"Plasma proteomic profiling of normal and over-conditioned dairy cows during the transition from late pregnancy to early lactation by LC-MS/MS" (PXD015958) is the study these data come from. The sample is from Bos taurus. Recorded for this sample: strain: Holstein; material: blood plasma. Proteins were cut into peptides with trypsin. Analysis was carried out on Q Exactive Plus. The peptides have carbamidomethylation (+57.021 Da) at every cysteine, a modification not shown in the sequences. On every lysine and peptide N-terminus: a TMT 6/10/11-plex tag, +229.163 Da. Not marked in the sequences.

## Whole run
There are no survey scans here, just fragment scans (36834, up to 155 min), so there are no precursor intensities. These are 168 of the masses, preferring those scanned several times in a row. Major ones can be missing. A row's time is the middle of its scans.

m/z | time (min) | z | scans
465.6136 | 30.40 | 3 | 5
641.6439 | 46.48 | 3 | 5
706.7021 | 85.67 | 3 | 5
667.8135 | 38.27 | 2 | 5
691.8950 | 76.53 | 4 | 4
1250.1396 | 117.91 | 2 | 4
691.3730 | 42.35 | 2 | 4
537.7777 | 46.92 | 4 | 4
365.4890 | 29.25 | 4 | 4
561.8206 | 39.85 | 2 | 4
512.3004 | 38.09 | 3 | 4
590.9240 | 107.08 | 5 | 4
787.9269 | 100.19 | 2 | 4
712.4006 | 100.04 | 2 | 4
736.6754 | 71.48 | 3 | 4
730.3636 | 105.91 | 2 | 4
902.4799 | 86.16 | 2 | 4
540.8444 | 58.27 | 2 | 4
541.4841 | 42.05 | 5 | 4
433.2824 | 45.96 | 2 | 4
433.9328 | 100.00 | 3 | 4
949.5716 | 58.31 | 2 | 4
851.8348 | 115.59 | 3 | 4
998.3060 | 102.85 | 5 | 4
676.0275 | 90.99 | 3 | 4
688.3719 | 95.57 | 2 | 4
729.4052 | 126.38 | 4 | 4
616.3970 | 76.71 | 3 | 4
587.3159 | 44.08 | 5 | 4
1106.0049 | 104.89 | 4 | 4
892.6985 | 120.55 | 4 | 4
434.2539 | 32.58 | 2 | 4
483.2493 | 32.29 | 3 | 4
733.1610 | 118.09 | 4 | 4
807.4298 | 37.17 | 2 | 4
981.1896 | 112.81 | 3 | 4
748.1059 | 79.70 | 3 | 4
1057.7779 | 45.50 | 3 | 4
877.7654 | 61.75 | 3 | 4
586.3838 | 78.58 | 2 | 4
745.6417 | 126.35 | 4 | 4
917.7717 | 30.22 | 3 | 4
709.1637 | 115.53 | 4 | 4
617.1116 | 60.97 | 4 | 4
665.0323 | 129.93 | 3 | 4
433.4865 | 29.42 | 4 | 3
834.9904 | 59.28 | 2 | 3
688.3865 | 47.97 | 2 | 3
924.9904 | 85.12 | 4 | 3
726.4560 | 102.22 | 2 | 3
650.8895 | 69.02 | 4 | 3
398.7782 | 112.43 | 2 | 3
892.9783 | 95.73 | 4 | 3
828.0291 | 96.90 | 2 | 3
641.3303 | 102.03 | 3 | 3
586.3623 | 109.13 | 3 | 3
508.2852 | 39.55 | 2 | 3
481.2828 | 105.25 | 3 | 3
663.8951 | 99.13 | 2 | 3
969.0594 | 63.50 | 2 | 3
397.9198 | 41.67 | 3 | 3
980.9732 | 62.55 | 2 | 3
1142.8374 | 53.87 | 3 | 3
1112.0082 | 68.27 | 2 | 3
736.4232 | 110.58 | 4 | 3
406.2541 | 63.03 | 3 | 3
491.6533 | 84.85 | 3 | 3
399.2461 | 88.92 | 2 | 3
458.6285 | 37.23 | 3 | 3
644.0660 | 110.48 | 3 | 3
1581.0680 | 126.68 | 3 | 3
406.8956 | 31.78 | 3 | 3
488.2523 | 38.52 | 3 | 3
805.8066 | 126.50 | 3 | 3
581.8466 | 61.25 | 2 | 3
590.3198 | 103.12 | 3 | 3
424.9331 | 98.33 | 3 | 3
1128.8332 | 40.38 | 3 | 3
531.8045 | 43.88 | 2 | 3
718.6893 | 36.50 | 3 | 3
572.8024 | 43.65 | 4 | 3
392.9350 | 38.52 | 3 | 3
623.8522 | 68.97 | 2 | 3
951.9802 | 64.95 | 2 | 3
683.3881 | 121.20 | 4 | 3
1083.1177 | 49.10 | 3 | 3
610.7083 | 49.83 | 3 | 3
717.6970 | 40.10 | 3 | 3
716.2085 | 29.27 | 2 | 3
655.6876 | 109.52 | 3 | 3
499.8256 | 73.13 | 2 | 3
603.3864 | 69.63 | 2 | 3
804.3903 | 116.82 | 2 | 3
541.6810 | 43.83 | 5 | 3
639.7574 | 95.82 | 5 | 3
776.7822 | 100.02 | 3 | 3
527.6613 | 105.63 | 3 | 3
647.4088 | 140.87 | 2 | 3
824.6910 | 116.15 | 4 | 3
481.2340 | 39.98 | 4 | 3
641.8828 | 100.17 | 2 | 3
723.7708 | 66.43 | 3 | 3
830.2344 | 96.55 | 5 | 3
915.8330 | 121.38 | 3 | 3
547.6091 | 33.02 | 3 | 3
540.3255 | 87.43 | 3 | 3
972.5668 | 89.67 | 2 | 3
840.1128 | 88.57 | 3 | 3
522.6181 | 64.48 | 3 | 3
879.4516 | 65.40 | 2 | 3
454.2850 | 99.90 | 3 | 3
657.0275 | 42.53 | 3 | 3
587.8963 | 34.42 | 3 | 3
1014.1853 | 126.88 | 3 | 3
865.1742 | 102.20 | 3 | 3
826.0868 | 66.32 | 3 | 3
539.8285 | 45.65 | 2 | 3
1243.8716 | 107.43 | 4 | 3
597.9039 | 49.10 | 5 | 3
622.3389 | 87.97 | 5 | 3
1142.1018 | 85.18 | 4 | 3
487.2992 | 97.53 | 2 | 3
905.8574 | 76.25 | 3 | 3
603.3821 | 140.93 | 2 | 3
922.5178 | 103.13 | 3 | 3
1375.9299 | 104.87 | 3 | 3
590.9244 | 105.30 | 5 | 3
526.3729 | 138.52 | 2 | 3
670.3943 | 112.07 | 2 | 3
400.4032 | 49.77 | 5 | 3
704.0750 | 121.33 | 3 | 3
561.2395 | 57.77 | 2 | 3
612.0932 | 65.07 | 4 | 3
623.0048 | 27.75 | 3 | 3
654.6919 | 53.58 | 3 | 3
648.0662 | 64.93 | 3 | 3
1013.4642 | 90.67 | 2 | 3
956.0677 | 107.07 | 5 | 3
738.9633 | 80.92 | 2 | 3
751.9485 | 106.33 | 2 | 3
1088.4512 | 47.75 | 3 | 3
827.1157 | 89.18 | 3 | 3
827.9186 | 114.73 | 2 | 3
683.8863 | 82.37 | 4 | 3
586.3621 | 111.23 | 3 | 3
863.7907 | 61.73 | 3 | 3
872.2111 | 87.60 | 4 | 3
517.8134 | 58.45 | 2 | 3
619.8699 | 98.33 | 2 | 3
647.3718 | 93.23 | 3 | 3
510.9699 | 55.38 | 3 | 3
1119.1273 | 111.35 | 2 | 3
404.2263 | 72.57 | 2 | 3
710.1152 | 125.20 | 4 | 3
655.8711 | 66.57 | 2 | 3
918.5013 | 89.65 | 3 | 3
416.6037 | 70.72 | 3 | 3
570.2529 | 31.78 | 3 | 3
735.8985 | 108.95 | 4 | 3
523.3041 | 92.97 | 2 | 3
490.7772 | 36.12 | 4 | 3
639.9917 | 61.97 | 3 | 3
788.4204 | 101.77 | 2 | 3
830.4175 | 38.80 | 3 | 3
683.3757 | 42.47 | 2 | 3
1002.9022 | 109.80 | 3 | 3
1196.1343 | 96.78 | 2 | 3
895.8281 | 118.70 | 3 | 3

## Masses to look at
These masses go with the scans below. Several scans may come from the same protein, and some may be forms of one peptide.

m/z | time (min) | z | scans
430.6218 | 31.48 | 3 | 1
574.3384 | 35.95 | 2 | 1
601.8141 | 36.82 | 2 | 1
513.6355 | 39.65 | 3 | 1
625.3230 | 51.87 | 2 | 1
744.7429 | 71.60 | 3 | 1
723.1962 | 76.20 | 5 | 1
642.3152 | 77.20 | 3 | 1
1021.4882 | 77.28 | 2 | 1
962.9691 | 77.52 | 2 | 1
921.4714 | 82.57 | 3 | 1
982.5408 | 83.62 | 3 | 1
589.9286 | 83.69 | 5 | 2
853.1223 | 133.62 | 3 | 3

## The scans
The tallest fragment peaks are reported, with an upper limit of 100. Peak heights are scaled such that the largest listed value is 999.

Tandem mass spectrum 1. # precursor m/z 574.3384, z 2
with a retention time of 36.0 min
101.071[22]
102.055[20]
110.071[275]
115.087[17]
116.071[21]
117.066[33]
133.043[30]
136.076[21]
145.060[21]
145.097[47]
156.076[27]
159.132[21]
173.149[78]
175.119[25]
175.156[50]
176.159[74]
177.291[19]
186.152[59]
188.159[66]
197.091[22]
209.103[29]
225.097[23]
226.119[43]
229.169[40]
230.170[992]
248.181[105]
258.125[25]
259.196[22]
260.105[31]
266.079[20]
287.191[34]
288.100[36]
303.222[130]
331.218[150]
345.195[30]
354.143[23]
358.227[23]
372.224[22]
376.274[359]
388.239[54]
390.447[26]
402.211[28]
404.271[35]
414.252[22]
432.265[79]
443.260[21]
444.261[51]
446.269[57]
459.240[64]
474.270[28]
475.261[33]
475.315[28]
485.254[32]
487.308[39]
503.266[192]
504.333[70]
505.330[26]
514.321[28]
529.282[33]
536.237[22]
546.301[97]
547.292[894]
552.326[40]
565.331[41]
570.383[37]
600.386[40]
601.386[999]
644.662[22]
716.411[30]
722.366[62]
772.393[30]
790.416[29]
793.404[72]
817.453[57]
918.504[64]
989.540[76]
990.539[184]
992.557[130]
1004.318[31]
Top candidate: TSEPAGK
Certainty: favoured, 70%
From: Neuralized E3 ubiquitin protein ligase 2 (A0AAA9U037), if the peptide is right
Assigned peaks: 601.386 y4, 230.170 cleaved tag, 547.292 b3, 376.274 y1, 331.218 b1, 303.222 a1, 504.333 y3, 817.453 y6, 226.119 internal PAG, 565.331 precursor-H2O++, 487.308 y3-NH3, 529.282 b3-H2O, 772.393 b6, 102.055 immonium E

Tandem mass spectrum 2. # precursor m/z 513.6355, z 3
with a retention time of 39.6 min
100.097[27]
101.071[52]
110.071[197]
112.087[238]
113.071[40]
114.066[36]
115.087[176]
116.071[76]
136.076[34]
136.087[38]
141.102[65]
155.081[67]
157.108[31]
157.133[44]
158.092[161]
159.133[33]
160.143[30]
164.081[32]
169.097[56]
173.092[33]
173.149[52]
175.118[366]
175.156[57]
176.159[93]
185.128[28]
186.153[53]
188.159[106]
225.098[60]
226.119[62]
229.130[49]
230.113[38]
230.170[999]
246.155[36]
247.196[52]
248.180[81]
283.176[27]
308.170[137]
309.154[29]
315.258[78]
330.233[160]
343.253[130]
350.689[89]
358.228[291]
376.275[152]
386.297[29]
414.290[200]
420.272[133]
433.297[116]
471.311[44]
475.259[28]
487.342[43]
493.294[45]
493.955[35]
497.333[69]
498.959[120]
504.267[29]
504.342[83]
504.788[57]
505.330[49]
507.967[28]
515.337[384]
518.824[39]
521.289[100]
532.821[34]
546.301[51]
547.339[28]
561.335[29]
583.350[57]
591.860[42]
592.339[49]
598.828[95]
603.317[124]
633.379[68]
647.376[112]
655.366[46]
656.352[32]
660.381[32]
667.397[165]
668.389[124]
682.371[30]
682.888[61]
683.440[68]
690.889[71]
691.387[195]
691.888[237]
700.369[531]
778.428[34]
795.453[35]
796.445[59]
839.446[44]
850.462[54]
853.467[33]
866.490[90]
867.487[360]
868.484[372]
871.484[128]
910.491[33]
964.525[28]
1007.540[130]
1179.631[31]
Top candidate: LATPARPGATQAR
Certainty: secure, 99%
From: Gelsolin (GSN, F1N1I6)
Assigned peaks: 230.170 cleaved tag, 700.369 y7, 515.337 b3, 175.118 y1, 112.087 immonium R-NH3, 414.290 b2, 158.092 y1-NH3, 420.272 b6++, 1007.540 y10-NH3, 343.253 b1, 603.317 y6, 647.376 b11++, 598.828 y12++, 350.689 y7++, 315.258 a1, 497.333 b3-H2O, 226.119 internal PGA, 682.888 b12++, 583.350 b10++, 101.071 immonium Q, 546.301 y5, 229.130 y2-NH3, 839.446 y8-NH3, 487.342 a3, 230.113 internal GAT, 246.155 y2, 532.821 b9++, 910.491 y9-NH3, 1179.631 y12-NH3, 157.108 y1-H2O, 682.371 y7-H2O, 386.297 a2, 504.267 y10-NH3++, 475.259 y4, 507.967 precursor-NH3+++

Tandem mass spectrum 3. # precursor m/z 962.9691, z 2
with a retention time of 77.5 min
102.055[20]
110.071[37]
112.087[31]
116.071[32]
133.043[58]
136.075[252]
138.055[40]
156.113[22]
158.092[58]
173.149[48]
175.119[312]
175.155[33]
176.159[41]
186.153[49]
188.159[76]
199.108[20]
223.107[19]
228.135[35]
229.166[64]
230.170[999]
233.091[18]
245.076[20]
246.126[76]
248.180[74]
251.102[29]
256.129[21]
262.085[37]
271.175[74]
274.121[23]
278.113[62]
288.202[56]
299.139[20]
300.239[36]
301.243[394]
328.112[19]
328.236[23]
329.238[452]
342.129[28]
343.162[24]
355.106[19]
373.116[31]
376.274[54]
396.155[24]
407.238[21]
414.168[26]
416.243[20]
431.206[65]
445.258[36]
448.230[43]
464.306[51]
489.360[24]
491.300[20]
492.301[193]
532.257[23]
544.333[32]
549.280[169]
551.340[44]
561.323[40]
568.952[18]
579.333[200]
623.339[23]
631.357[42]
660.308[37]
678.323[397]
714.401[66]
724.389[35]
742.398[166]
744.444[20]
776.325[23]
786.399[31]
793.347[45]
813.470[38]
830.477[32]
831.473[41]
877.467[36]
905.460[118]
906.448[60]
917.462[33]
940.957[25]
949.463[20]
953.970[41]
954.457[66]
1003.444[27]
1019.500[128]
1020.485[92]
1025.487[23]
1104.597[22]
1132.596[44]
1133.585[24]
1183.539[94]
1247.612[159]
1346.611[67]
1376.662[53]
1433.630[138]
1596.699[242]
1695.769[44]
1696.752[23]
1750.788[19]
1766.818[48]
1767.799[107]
Top candidate: VYSYYNLDETCIR
Certainty: secure, 99%
From: Complement C3 (C3, Q2UVX4)
Assigned peaks: 230.170 cleaved tag, 329.238 b1, 678.323 y5, 301.243 a1, 175.119 y1, 136.075 immonium Y, 1596.699 y12, 579.333 b3, 492.301 b2, 549.280 y4, 742.398 b4, 1247.612 b8, 1433.630 y11, 1019.500 b6, 905.460 b5, 1183.539 y9, 1020.485 y8, 246.126 internal CI-CO, 271.175 y2-NH3, 1346.611 y10, 714.401 a4, 954.457 precursor-NH3++, 431.206 y3-NH3, 278.113 internal YN, 158.092 y1-NH3, 133.043 immonium C(cam), 288.202 y2, 1376.662 b9, 464.306 a2, 793.347 y6, 1132.596 b7, 551.340 a3, 448.230 y3, 953.970 precursor-H2O++, 561.323 b3-H2O, 660.308 y5-H2O, 262.085 internal TC, 877.467 a5, 228.135 internal NL, 724.389 b4-H2O, 112.087 immonium R-NH3, 251.102 internal YS, 1003.444 y8-NH3, 414.168 internal YSY, 343.162 internal NLD, 396.155 internal YSY-H2O, 532.257 y4-NH3, 274.121 internal CI, 776.325 y6-NH3, 1104.597 a7, 102.055 immonium E, 245.076 internal DE, 223.107 internal YS-CO, 233.091 internal YS-H2O

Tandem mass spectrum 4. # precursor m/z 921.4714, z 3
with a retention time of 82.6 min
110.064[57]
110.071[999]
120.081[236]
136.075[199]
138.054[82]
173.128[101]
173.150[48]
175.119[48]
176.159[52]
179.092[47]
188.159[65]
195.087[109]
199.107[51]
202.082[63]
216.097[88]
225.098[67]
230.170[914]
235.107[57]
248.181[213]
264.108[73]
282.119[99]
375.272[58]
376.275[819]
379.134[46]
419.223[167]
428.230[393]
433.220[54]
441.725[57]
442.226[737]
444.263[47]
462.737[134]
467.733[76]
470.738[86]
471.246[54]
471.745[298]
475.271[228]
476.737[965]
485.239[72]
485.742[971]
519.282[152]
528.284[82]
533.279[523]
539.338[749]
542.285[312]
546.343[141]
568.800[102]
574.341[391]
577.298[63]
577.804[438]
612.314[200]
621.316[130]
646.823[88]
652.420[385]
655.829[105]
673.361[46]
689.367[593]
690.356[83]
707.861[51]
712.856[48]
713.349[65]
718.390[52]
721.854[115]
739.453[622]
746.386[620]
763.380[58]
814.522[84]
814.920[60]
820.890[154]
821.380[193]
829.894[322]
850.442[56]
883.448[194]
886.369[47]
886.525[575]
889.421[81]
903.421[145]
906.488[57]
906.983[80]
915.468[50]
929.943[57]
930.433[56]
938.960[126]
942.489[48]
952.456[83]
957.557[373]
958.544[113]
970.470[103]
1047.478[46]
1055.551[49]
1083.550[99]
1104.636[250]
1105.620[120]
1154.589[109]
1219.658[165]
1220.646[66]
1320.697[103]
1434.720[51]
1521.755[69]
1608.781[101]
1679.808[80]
Top candidate: GTSVDGHSLASSNTDFAFSLYK
Certainty: secure, 99%
From: Serpin A3-8 (SERPINA3-8, A6QPQ2)
Assigned peaks: 110.071 immonium H, 485.742 b8++, 476.737 b8-H2O++, 230.170 cleaved tag, 376.275 y1, 539.338 y2, 442.226 b7++, 739.453 y4, 746.386 b6, 689.367 b5, 886.525 y5, 533.279 b9-H2O++, 577.804 b10++, 574.341 b4, 652.420 y3, 957.557 y6, 829.894 b15++, 542.285 b9++, 1104.636 y7, 120.081 immonium F, 475.271 b3, 612.314 b11-H2O++, 136.075 immonium Y, 883.448 b7, 821.380 b15-NH3++, 1219.658 y8, 820.890 b15-H2O++, 903.421 b16++, 546.343 a4, 621.316 b11++, 938.960 b17++, 721.854 b13++, 195.087 internal GH, 1154.589 b10, 655.829 b12-H2O++, 970.470 b8, 1320.697 y9, 568.800 b10-H2O++, 1608.781 y12, 282.119 internal GHS, 1083.550 b9, 216.097 internal NT, 952.456 b8-H2O, 264.108 internal GHS-H2O, 1521.755 y11, 225.098 internal HS, 713.349 b13-NH3++, 202.082 internal SN, 763.380 b14-H2O++, 929.943 b17-H2O++, 235.107 internal FS, 930.433 b17-NH3++, 433.220 b7-H2O++, 718.390 a6, 1434.720 y10, 915.468 precursor-H2O+++, 712.856 b13-H2O++, 1047.478 b19-NH3++

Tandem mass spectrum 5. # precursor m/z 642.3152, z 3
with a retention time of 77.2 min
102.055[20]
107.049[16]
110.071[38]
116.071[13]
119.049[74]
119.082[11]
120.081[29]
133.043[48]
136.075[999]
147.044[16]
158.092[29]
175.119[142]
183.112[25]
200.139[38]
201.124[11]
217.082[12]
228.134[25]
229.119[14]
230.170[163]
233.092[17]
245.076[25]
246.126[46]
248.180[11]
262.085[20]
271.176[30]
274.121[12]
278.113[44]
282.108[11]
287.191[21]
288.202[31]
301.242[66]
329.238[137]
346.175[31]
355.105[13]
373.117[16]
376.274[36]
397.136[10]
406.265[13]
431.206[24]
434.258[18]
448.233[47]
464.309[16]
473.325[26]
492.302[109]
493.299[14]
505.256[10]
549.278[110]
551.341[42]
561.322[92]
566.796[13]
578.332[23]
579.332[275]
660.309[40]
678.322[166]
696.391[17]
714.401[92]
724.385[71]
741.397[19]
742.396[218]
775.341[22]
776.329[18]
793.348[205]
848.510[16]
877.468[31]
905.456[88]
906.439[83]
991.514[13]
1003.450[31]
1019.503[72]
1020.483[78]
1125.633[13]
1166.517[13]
Same neutral mass as scan 3, at another charge and at about the same time. Shared peaks include that scan's b6, y1, y2, y3, y4, y5, y6 and y8.
Top candidate: VYSYYNLDETCIR
Certainty: secure, 99%
From: Complement C3 (C3, Q2UVX4)
Assigned peaks: 136.075 immonium Y, 579.332 b3, 742.396 b4, 793.348 y6, 678.322 y5, 230.170 cleaved tag, 175.119 y1, 329.238 b1, 549.278 y4, 492.302 b2, 561.322 b3-H2O, 714.401 a4, 905.456 b5, 906.439 y7, 1020.483 y8, 1019.503 b6, 724.385 b4-H2O, 301.242 a1, 133.043 immonium C(cam), 448.233 y3, 246.126 internal CI-CO, 278.113 internal YN, 551.341 a3, 660.309 y5-H2O, 200.139 internal NL-CO, 288.202 y2, 1003.450 y8-NH3, 877.468 a5, 271.176 y2-NH3, 158.092 y1-NH3, 245.076 internal DE, 228.134 internal NL, 431.206 y3-NH3, 775.341 y6-H2O, 262.085 internal TC, 102.055 immonium E, 776.329 y6-NH3, 464.309 a2, 229.119 internal LD, 1166.517 y9-NH3, 217.082 internal DE-CO, 274.121 internal CI, 201.124 internal LD-CO

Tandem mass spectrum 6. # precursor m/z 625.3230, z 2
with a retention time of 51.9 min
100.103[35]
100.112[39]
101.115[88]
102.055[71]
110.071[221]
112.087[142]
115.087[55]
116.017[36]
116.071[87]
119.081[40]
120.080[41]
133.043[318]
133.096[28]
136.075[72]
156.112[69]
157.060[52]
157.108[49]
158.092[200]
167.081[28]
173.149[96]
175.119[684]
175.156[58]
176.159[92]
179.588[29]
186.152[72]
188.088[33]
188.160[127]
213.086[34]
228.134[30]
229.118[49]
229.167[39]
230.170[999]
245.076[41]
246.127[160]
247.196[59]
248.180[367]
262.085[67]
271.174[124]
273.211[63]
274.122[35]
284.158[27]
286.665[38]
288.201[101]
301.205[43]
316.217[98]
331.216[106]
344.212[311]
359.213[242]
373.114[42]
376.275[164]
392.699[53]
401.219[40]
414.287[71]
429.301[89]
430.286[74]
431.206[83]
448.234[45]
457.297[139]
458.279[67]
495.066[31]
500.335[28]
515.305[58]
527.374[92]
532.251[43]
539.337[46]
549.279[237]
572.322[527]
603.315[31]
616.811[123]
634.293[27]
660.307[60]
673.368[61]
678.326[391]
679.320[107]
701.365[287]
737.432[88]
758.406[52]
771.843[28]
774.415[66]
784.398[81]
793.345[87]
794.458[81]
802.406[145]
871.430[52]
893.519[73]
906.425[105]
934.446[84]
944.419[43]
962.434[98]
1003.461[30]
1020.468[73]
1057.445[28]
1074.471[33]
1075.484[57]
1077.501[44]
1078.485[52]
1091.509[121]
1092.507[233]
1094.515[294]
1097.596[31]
Against scan 3, this peptide measures about 675.29 Da lighter. The peaks in common include scan 3's y1, y2, y3, y4, y5 and y6. Shifted by that mass: scan 3's b6 to 344.212 (b1 here), b7 to 457.297 (b2 here), b8 to 572.322 (b3 here), b9 to 701.365 (b4 here).
Top candidate: NLDETCIR
Certainty: secure, 99%
From: Complement C3 (C3, Q2UVX4)
Assigned peaks: 230.170 cleaved tag, 175.119 y1, 572.322 b3, 678.326 y5, 133.043 immonium C(cam), 344.212 b1, 701.365 b4, 549.279 y4, 158.092 y1-NH3, 802.406 b5, 112.087 immonium R-NH3, 457.297 b2, 271.174 y2-NH3, 616.811 precursor-NH3++, 906.425 y7, 288.201 y2, 962.434 b6, 316.217 a1, 429.301 a2, 793.345 y6, 934.446 a6, 431.206 y3-NH3, 784.398 b5-H2O, 102.055 immonium E, 774.415 a5, 673.368 a4, 660.307 y5-H2O, 157.108 y1-H2O, 448.234 y3, 532.251 y4-NH3, 944.419 b6-H2O

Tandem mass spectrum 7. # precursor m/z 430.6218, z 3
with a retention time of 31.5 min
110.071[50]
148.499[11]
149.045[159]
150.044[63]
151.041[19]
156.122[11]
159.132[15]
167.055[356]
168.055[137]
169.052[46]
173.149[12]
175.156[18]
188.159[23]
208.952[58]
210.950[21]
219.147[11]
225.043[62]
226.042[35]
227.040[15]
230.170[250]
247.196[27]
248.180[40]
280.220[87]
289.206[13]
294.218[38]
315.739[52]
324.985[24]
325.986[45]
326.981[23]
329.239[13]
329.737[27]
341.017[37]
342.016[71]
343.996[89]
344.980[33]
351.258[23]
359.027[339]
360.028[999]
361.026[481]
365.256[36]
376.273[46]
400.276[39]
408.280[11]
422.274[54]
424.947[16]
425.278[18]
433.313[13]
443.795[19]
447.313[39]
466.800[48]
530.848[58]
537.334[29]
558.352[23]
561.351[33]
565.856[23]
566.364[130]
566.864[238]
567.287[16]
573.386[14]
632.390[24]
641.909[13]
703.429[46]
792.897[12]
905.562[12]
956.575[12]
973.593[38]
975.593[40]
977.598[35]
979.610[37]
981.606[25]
Top candidate: KAAGAGK
Certainty: probable, 85%
Competing matches: KAAGGAK, outside chance, 5%
The peaks leave doubt about the order of one residue pair.
From: Elongation factor 1-alpha 1 (EEF1A1, P68103)
Assigned peaks, taking the likeliest candidate: 230.170 cleaved tag, 376.273 y1, 703.429 y6, 294.218 b1++, 365.256 b3++, 561.351 y4, 329.737 b2++, 632.390 y5, 425.278 precursor-NH3+++ 13C, 424.947 precursor-NH3+++

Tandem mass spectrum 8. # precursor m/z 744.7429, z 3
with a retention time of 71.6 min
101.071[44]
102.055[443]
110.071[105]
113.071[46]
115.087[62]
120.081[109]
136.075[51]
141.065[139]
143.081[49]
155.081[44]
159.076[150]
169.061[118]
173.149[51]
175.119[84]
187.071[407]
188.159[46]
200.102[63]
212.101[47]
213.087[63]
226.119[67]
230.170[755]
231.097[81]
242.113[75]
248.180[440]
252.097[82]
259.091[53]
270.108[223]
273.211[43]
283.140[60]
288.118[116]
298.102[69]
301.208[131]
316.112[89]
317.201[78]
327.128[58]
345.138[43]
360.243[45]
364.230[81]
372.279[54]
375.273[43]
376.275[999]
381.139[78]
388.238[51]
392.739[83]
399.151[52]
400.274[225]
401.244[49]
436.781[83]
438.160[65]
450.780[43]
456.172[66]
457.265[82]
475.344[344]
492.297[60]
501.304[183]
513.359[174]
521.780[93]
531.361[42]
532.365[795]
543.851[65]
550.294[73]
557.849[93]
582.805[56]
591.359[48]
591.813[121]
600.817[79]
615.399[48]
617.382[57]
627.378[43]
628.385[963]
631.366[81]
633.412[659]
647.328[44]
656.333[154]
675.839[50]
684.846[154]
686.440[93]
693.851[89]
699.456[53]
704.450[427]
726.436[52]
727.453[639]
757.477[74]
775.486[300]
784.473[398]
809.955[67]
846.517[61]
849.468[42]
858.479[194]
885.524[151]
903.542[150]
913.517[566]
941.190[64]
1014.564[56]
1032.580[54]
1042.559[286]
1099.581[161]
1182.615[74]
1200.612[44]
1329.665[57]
Top candidate: AVLDVGEEGTEGAAATGVK
Certainty: secure, 99%
From: Serpin A3-8 (SERPINA3-8, A6QPQ2)
Assigned peaks: 376.275 y1, 628.385 b4, 532.365 y3, 230.170 cleaved tag, 633.412 y4, 727.453 b5, 913.517 b7, 102.055 immonium E, 704.450 y5, 187.071 internal GE, 784.473 b6, 475.344 y2, 775.486 y6, 1042.559 b8, 400.274 b2, 270.108 internal EGT-H2O, 513.359 b3, 1099.581 b9, 885.524 a7, 159.076 internal GT, 903.542 y8, 141.065 internal GT-H2O, 301.208 b1, 169.061 internal GE-H2O, 288.118 internal EGT, 686.440 y5-H2O, 316.112 internal GEE, 231.097 internal TE, 757.477 y6-H2O, 1182.615 b10-H2O, 298.102 internal GEE-H2O, 213.087 internal TE-H2O, 200.102 internal GAA, 115.087 internal AA-CO, 846.517 y7, 1329.665 b11, 1014.564 a8, 372.279 a2, 1032.580 y9, 699.456 a5, 259.091 internal EE, 143.081 internal AA, 615.399 y4-H2O, 273.211 a1, 345.138 internal GTEG

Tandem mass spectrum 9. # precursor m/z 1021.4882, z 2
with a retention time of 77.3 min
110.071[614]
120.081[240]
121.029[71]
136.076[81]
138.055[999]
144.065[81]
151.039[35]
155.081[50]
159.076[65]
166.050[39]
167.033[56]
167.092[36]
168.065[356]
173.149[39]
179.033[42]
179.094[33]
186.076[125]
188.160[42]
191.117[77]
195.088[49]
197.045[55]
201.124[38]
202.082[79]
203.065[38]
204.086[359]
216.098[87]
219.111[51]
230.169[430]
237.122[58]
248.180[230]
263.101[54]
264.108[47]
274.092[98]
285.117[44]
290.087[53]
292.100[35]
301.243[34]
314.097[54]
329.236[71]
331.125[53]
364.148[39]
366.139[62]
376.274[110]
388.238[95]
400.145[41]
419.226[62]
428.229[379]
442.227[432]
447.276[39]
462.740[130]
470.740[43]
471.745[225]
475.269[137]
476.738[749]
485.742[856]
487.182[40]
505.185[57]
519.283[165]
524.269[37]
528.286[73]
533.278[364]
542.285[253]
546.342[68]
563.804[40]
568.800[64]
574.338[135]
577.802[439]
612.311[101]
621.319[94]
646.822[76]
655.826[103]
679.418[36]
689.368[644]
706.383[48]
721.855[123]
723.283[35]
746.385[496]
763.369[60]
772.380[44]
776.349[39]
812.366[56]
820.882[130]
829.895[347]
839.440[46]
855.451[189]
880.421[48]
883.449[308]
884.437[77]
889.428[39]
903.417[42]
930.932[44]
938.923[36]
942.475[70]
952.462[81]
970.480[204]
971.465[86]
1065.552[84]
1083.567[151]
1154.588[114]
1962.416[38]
Against scan 4, this peptide measures about 720.43 Da lighter. Shared peaks include scan 4's b9, b9++, b10, b10++, b11++, b13++, b15++ and b16++. Shifted by that mass: scan 4's y6 to 237.122 (y2 here).
Top candidate: GTSVDGHSLASSNTDFAF
Certainty: secure, 99%
From: Serpin A3-8 (SERPINA3-8, A6QPQ2)
Assigned peaks: 689.368 b5, 110.071 immonium H, 746.385 b6, 577.802 b10++, 230.169 cleaved tag, 533.278 b9-H2O++, 829.895 b15++, 883.449 b7, 542.285 b9++, 120.081 immonium F, 970.480 b8, 855.451 a7, 1083.567 b9, 475.269 b3, 574.338 b4, 820.882 b15-H2O++, 721.855 b13++, 1154.588 b10, 655.826 b12-H2O++, 612.311 b11-H2O++, 388.238 b2, 621.319 b11++, 1065.552 b9-H2O, 952.462 b8-H2O, 942.475 a8, 546.342 a4, 568.800 b10-H2O++, 763.369 b14-H2O++, 237.122 y2, 331.125 internal NTD, 219.111 y2-H2O, 772.380 b14++, 903.417 b16++, 364.148 internal TDF, 447.276 a3

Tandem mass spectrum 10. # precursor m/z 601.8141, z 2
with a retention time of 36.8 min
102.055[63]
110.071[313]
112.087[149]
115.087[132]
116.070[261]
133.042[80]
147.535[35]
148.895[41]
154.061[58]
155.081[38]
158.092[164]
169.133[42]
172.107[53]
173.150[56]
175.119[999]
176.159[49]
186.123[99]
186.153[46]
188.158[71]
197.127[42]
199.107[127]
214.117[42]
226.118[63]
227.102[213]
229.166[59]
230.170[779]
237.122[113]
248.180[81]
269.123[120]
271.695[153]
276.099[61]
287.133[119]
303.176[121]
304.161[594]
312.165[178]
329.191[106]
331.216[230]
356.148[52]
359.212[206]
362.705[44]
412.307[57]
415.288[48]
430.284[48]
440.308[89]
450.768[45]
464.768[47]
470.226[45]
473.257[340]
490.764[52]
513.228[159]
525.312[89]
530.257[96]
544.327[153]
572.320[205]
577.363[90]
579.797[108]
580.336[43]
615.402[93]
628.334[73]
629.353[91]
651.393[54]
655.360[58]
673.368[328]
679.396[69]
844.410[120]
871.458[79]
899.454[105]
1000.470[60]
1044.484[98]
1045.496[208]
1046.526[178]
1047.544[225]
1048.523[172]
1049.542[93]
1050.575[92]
Top candidate: ENVTPEER
Certainty: secure, 98%
From: Serpin A3-8 (SERPINA3-8, A6QPQ2)
Assigned peaks: 175.119 y1, 230.170 cleaved tag, 304.161 y2, 473.257 b2, 673.368 b4, 331.216 a1, 359.212 b1, 572.320 b3, 158.092 y1-NH3, 513.228 y4-NH3, 544.327 a3, 112.087 immonium R-NH3, 844.410 y7, 287.133 y2-NH3, 899.454 b6, 530.257 y4, 102.055 immonium E, 655.360 b4-H2O

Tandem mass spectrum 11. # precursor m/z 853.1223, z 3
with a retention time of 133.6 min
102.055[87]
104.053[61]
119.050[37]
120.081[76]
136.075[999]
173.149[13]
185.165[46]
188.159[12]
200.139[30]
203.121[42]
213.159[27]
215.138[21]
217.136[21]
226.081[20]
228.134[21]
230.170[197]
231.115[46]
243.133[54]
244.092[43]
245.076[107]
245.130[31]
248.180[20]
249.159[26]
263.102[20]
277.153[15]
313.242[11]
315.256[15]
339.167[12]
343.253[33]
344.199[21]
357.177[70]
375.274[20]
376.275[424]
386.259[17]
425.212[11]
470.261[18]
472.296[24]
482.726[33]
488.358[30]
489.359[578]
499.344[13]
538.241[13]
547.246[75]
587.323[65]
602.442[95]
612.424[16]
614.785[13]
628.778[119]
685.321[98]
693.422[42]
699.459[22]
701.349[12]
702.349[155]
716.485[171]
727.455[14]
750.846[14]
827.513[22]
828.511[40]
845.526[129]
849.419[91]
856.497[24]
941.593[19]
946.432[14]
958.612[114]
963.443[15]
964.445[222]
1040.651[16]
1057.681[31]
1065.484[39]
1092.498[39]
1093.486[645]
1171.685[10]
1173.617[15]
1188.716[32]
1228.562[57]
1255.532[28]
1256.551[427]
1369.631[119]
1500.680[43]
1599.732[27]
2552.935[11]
Top candidate: LEDDFDEYIMVIENIIK
Certainty: secure, 99%
From: Complement C3 (C3, Q2UVX4)
Assigned peaks: 136.075 immonium Y, 1093.486 b7, 489.359 y2, 1256.551 b8, 376.275 y1, 964.445 b6, 230.170 cleaved tag, 716.485 y4, 702.349 b4, 845.526 y5, 1369.631 b9, 958.612 y6, 245.076 internal ED, 602.442 y3, 849.419 b5, 102.055 immonium E, 120.081 immonium F, 357.177 internal IEN, 587.323 b3, 104.053 immonium M, 1228.562 a8, 243.133 internal IE, 231.115 internal MV, 185.165 internal VI-CO, 1500.680 b10, 244.092 internal EN, 203.121 internal MV-CO, 343.253 b1, 1188.716 y8, 1057.681 y7, 245.130 internal IM, 200.139 internal NI-CO, 213.159 internal VI, 1599.732 b11, 249.159 internal YI-CO, 472.296 b2, 827.513 y5-H2O, 699.459 y4-NH3, 344.199 internal IMV, 217.136 internal IM-CO, 228.134 internal NI, 215.138 internal IE-CO, 226.081 internal EN-H2O, 263.102 internal DF, 941.593 y6-NH3, 470.261 internal IENI, 1040.651 y7-NH3, 315.256 a1, 277.153 internal YI, 946.432 b6-H2O, 339.167 internal IEN-H2O, 1171.685 y8-NH3

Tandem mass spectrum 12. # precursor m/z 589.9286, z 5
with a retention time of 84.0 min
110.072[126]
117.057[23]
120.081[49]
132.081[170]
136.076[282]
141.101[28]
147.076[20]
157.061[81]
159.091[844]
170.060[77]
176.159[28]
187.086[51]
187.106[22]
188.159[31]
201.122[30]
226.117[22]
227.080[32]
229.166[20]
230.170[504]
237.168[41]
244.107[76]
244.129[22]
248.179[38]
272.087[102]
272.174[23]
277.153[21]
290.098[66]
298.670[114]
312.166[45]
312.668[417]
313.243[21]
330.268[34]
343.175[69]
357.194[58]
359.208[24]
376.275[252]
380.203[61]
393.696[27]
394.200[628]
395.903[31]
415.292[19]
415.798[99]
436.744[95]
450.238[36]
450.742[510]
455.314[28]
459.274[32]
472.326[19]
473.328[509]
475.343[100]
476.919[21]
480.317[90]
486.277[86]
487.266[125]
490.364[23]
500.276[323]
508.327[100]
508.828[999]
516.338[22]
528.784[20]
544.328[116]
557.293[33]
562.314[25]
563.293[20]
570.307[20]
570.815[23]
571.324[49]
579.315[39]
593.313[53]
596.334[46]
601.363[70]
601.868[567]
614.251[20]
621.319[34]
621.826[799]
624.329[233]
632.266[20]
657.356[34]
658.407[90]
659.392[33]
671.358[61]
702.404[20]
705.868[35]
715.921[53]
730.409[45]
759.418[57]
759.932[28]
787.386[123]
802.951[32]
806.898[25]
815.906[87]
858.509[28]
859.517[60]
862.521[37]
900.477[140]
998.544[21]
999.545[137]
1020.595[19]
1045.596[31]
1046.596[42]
Top candidate: EGAHYLVWGVSSDLWGEKPK
Certainty: secure, 99%
From: Complement C3 (C3, Q2UVX4)
Assigned peaks: 508.828 y5++, 159.091 immonium W, 621.826 b9++, 394.200 b5++, 601.868 y6++, 450.742 b6++, 473.328 y2, 230.170 cleaved tag, 312.668 b4++, 500.276 b7++, 136.076 immonium Y, 376.275 y1, 624.329 b4, 900.477 b6, 999.545 b7, 110.072 immonium H, 487.266 b3, 787.386 b5, 544.328 internal GEK, 272.087 internal SSD-H2O, 415.798 y3++, 658.407 y7++, 480.317 y4++, 815.906 b13++, 244.107 internal WG, 343.175 internal VWG, 290.098 internal SSD, 671.358 b10++, 357.194 internal LWG, 593.313 b8++, 715.921 y8++, 596.334 a4, 730.409 internal WGEK, 237.168 y2++, 705.868 b11-H2O++, 459.274 a3, 802.951 y10++, 455.314 y2-H2O, 806.898 b13-H2O++, 226.117 internal GVS-H2O, 244.129 internal GVS, 187.106 internal VS, 277.153 internal YL

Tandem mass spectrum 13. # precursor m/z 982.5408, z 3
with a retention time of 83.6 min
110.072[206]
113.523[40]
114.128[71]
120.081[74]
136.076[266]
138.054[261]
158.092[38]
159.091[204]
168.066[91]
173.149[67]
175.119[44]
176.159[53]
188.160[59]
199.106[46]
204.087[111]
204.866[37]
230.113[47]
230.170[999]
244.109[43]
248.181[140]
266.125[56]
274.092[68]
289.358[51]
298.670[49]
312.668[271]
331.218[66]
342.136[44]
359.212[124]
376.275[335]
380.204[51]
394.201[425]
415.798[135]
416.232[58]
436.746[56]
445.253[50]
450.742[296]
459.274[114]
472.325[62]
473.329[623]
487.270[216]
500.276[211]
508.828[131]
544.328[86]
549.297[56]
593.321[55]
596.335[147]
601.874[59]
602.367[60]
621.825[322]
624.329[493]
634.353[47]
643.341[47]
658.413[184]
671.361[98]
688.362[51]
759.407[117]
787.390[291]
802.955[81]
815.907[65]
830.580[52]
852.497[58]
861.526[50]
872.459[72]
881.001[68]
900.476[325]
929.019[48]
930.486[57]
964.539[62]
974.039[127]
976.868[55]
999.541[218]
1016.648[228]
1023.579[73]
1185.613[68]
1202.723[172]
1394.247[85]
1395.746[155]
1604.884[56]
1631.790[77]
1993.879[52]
The same neutral mass as scan 12, in a different charge state and at about the same time. Shared peaks include that scan's b13++, y1, y2, y3++, y5++, y6++, y7++ and y10++.
Top candidate: EGAHYLVWGVSSDLWGEKPK
Certainty: secure, 99%
From: Complement C3 (C3, Q2UVX4)
Assigned peaks: 230.170 cleaved tag, 473.329 y2, 624.329 b4, 394.201 b5++, 376.275 y1, 900.476 b6, 621.825 b9++, 450.742 b6++, 787.390 b5, 312.668 b4++, 136.076 immonium Y, 1016.648 y5, 999.541 b7, 487.270 b3, 500.276 b7++, 110.072 immonium H, 159.091 immonium W, 658.413 y7++, 1202.723 y6, 596.335 a4, 415.798 y3++, 508.828 y5++, 974.039 y13++, 359.212 b1, 459.274 a3, 671.361 b10++, 544.328 internal GEK, 802.955 y10++, 1023.579 y14++, 872.459 b14++, 881.001 y12++, 1185.613 b8, 331.218 a1, 815.907 b13++, 601.874 y6++, 416.232 b2, 852.497 y11++, 1604.884 y10, 266.125 internal GAH, 976.868 precursor-NH3+++, 593.321 b8++, 830.580 y3, 244.109 internal WG

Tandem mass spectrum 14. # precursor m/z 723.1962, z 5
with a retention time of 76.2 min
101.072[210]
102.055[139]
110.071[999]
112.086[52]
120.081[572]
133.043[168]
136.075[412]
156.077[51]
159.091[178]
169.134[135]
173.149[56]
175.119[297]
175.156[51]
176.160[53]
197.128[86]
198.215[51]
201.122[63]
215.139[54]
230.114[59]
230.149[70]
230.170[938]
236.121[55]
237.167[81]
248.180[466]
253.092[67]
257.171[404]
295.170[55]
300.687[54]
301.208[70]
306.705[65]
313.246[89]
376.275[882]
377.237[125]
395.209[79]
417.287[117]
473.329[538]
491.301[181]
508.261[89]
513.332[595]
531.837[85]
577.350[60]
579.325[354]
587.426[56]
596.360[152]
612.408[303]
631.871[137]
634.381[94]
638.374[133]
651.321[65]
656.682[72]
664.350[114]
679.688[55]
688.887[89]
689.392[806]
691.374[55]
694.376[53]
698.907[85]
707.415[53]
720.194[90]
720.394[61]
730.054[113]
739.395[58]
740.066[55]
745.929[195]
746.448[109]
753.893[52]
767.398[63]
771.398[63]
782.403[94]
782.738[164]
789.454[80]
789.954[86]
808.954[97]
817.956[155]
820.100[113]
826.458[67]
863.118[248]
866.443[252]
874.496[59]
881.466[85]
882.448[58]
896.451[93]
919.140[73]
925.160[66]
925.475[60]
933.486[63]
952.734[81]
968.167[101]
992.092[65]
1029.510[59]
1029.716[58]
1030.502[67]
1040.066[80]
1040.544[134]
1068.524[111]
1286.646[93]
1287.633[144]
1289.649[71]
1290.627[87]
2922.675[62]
Top candidate: KVFTQEADLSGITDDHELEVSQVVHK
Certainty: secure, 99%
From: Serpin A3-8 (SERPINA3-8, A6QPQ2)
Assigned peaks: 110.071 immonium H, 230.170 cleaved tag, 376.275 y1, 689.392 b8++, 513.332 y2, 120.081 immonium F, 257.171 y2++, 612.408 y3, 863.118 b19+++, 101.072 immonium Q, 745.929 b9++, 782.738 b17+++ 13C, 817.956 b11++, 596.360 b6++, 102.055 immonium E, 631.871 b7++, 417.287 b3++, 820.100 b18+++, 808.954 b11-H2O++, 782.403 b17+++, 634.381 y9++, 789.954 b10++ 13C, 197.128 internal IT-H2O, 531.837 b5++, 698.907 y10++, 1040.066 b15++, 789.454 b10++, 253.092 internal DH, 925.160 b21+++, 306.705 y3++, 201.122 internal LS, 230.114 internal TQ, 874.496 b12++, 739.395 b16+++, 882.448 y13++, 587.426 b1, 215.139 internal IT

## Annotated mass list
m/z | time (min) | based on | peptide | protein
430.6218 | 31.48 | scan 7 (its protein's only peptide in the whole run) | KAAGAGK | EEF1A1 (rests on one peptide)
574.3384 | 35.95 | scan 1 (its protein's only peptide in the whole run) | TSEPAGK (uncertain) | Neuralized E3 ubiquitin protein ligase 2 (A0AAA9U037), if the peptide is right (rests on one peptide)
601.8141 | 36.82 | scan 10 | ENVTPEER | SERPINA3-8
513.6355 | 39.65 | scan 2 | LATPARPGATQAR | GSN
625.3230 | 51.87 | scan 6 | NLDETCIR | C3
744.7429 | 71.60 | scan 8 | AVLDVGEEGTEGAAATGVK | SERPINA3-8
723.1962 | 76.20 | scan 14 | KVFTQEADLSGITDDHELEVSQVVHK | SERPINA3-8
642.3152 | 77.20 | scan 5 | VYSYYNLDETCIR | C3
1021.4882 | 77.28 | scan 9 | GTSVDGHSLASSNTDFAF | SERPINA3-8
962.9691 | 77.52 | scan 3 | VYSYYNLDETCIR | C3
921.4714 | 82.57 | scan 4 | GTSVDGHSLASSNTDFAFSLYK | SERPINA3-8
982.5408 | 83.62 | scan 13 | EGAHYLVWGVSSDLWGEKPK | C3
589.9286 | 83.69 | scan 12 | EGAHYLVWGVSSDLWGEKPK | C3
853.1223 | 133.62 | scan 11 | LEDDFDEYIMVIENIIK | C3

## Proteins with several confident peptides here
- Scans 3, 5, 6, 11, 12 and 13: 4 peptides of Complement C3 (C3, Q2UVX4). These scans cover residues 1477-1489, 1552-1568 and 1596-1615 of its 1661 residues.
- Scans 4, 8, 9, 10 and 14: 5 peptides of Serpin A3-8 (SERPINA3-8, A6QPQ2). These scans cover residues 28-35, 38-59 and 332-376 of its 418 residues.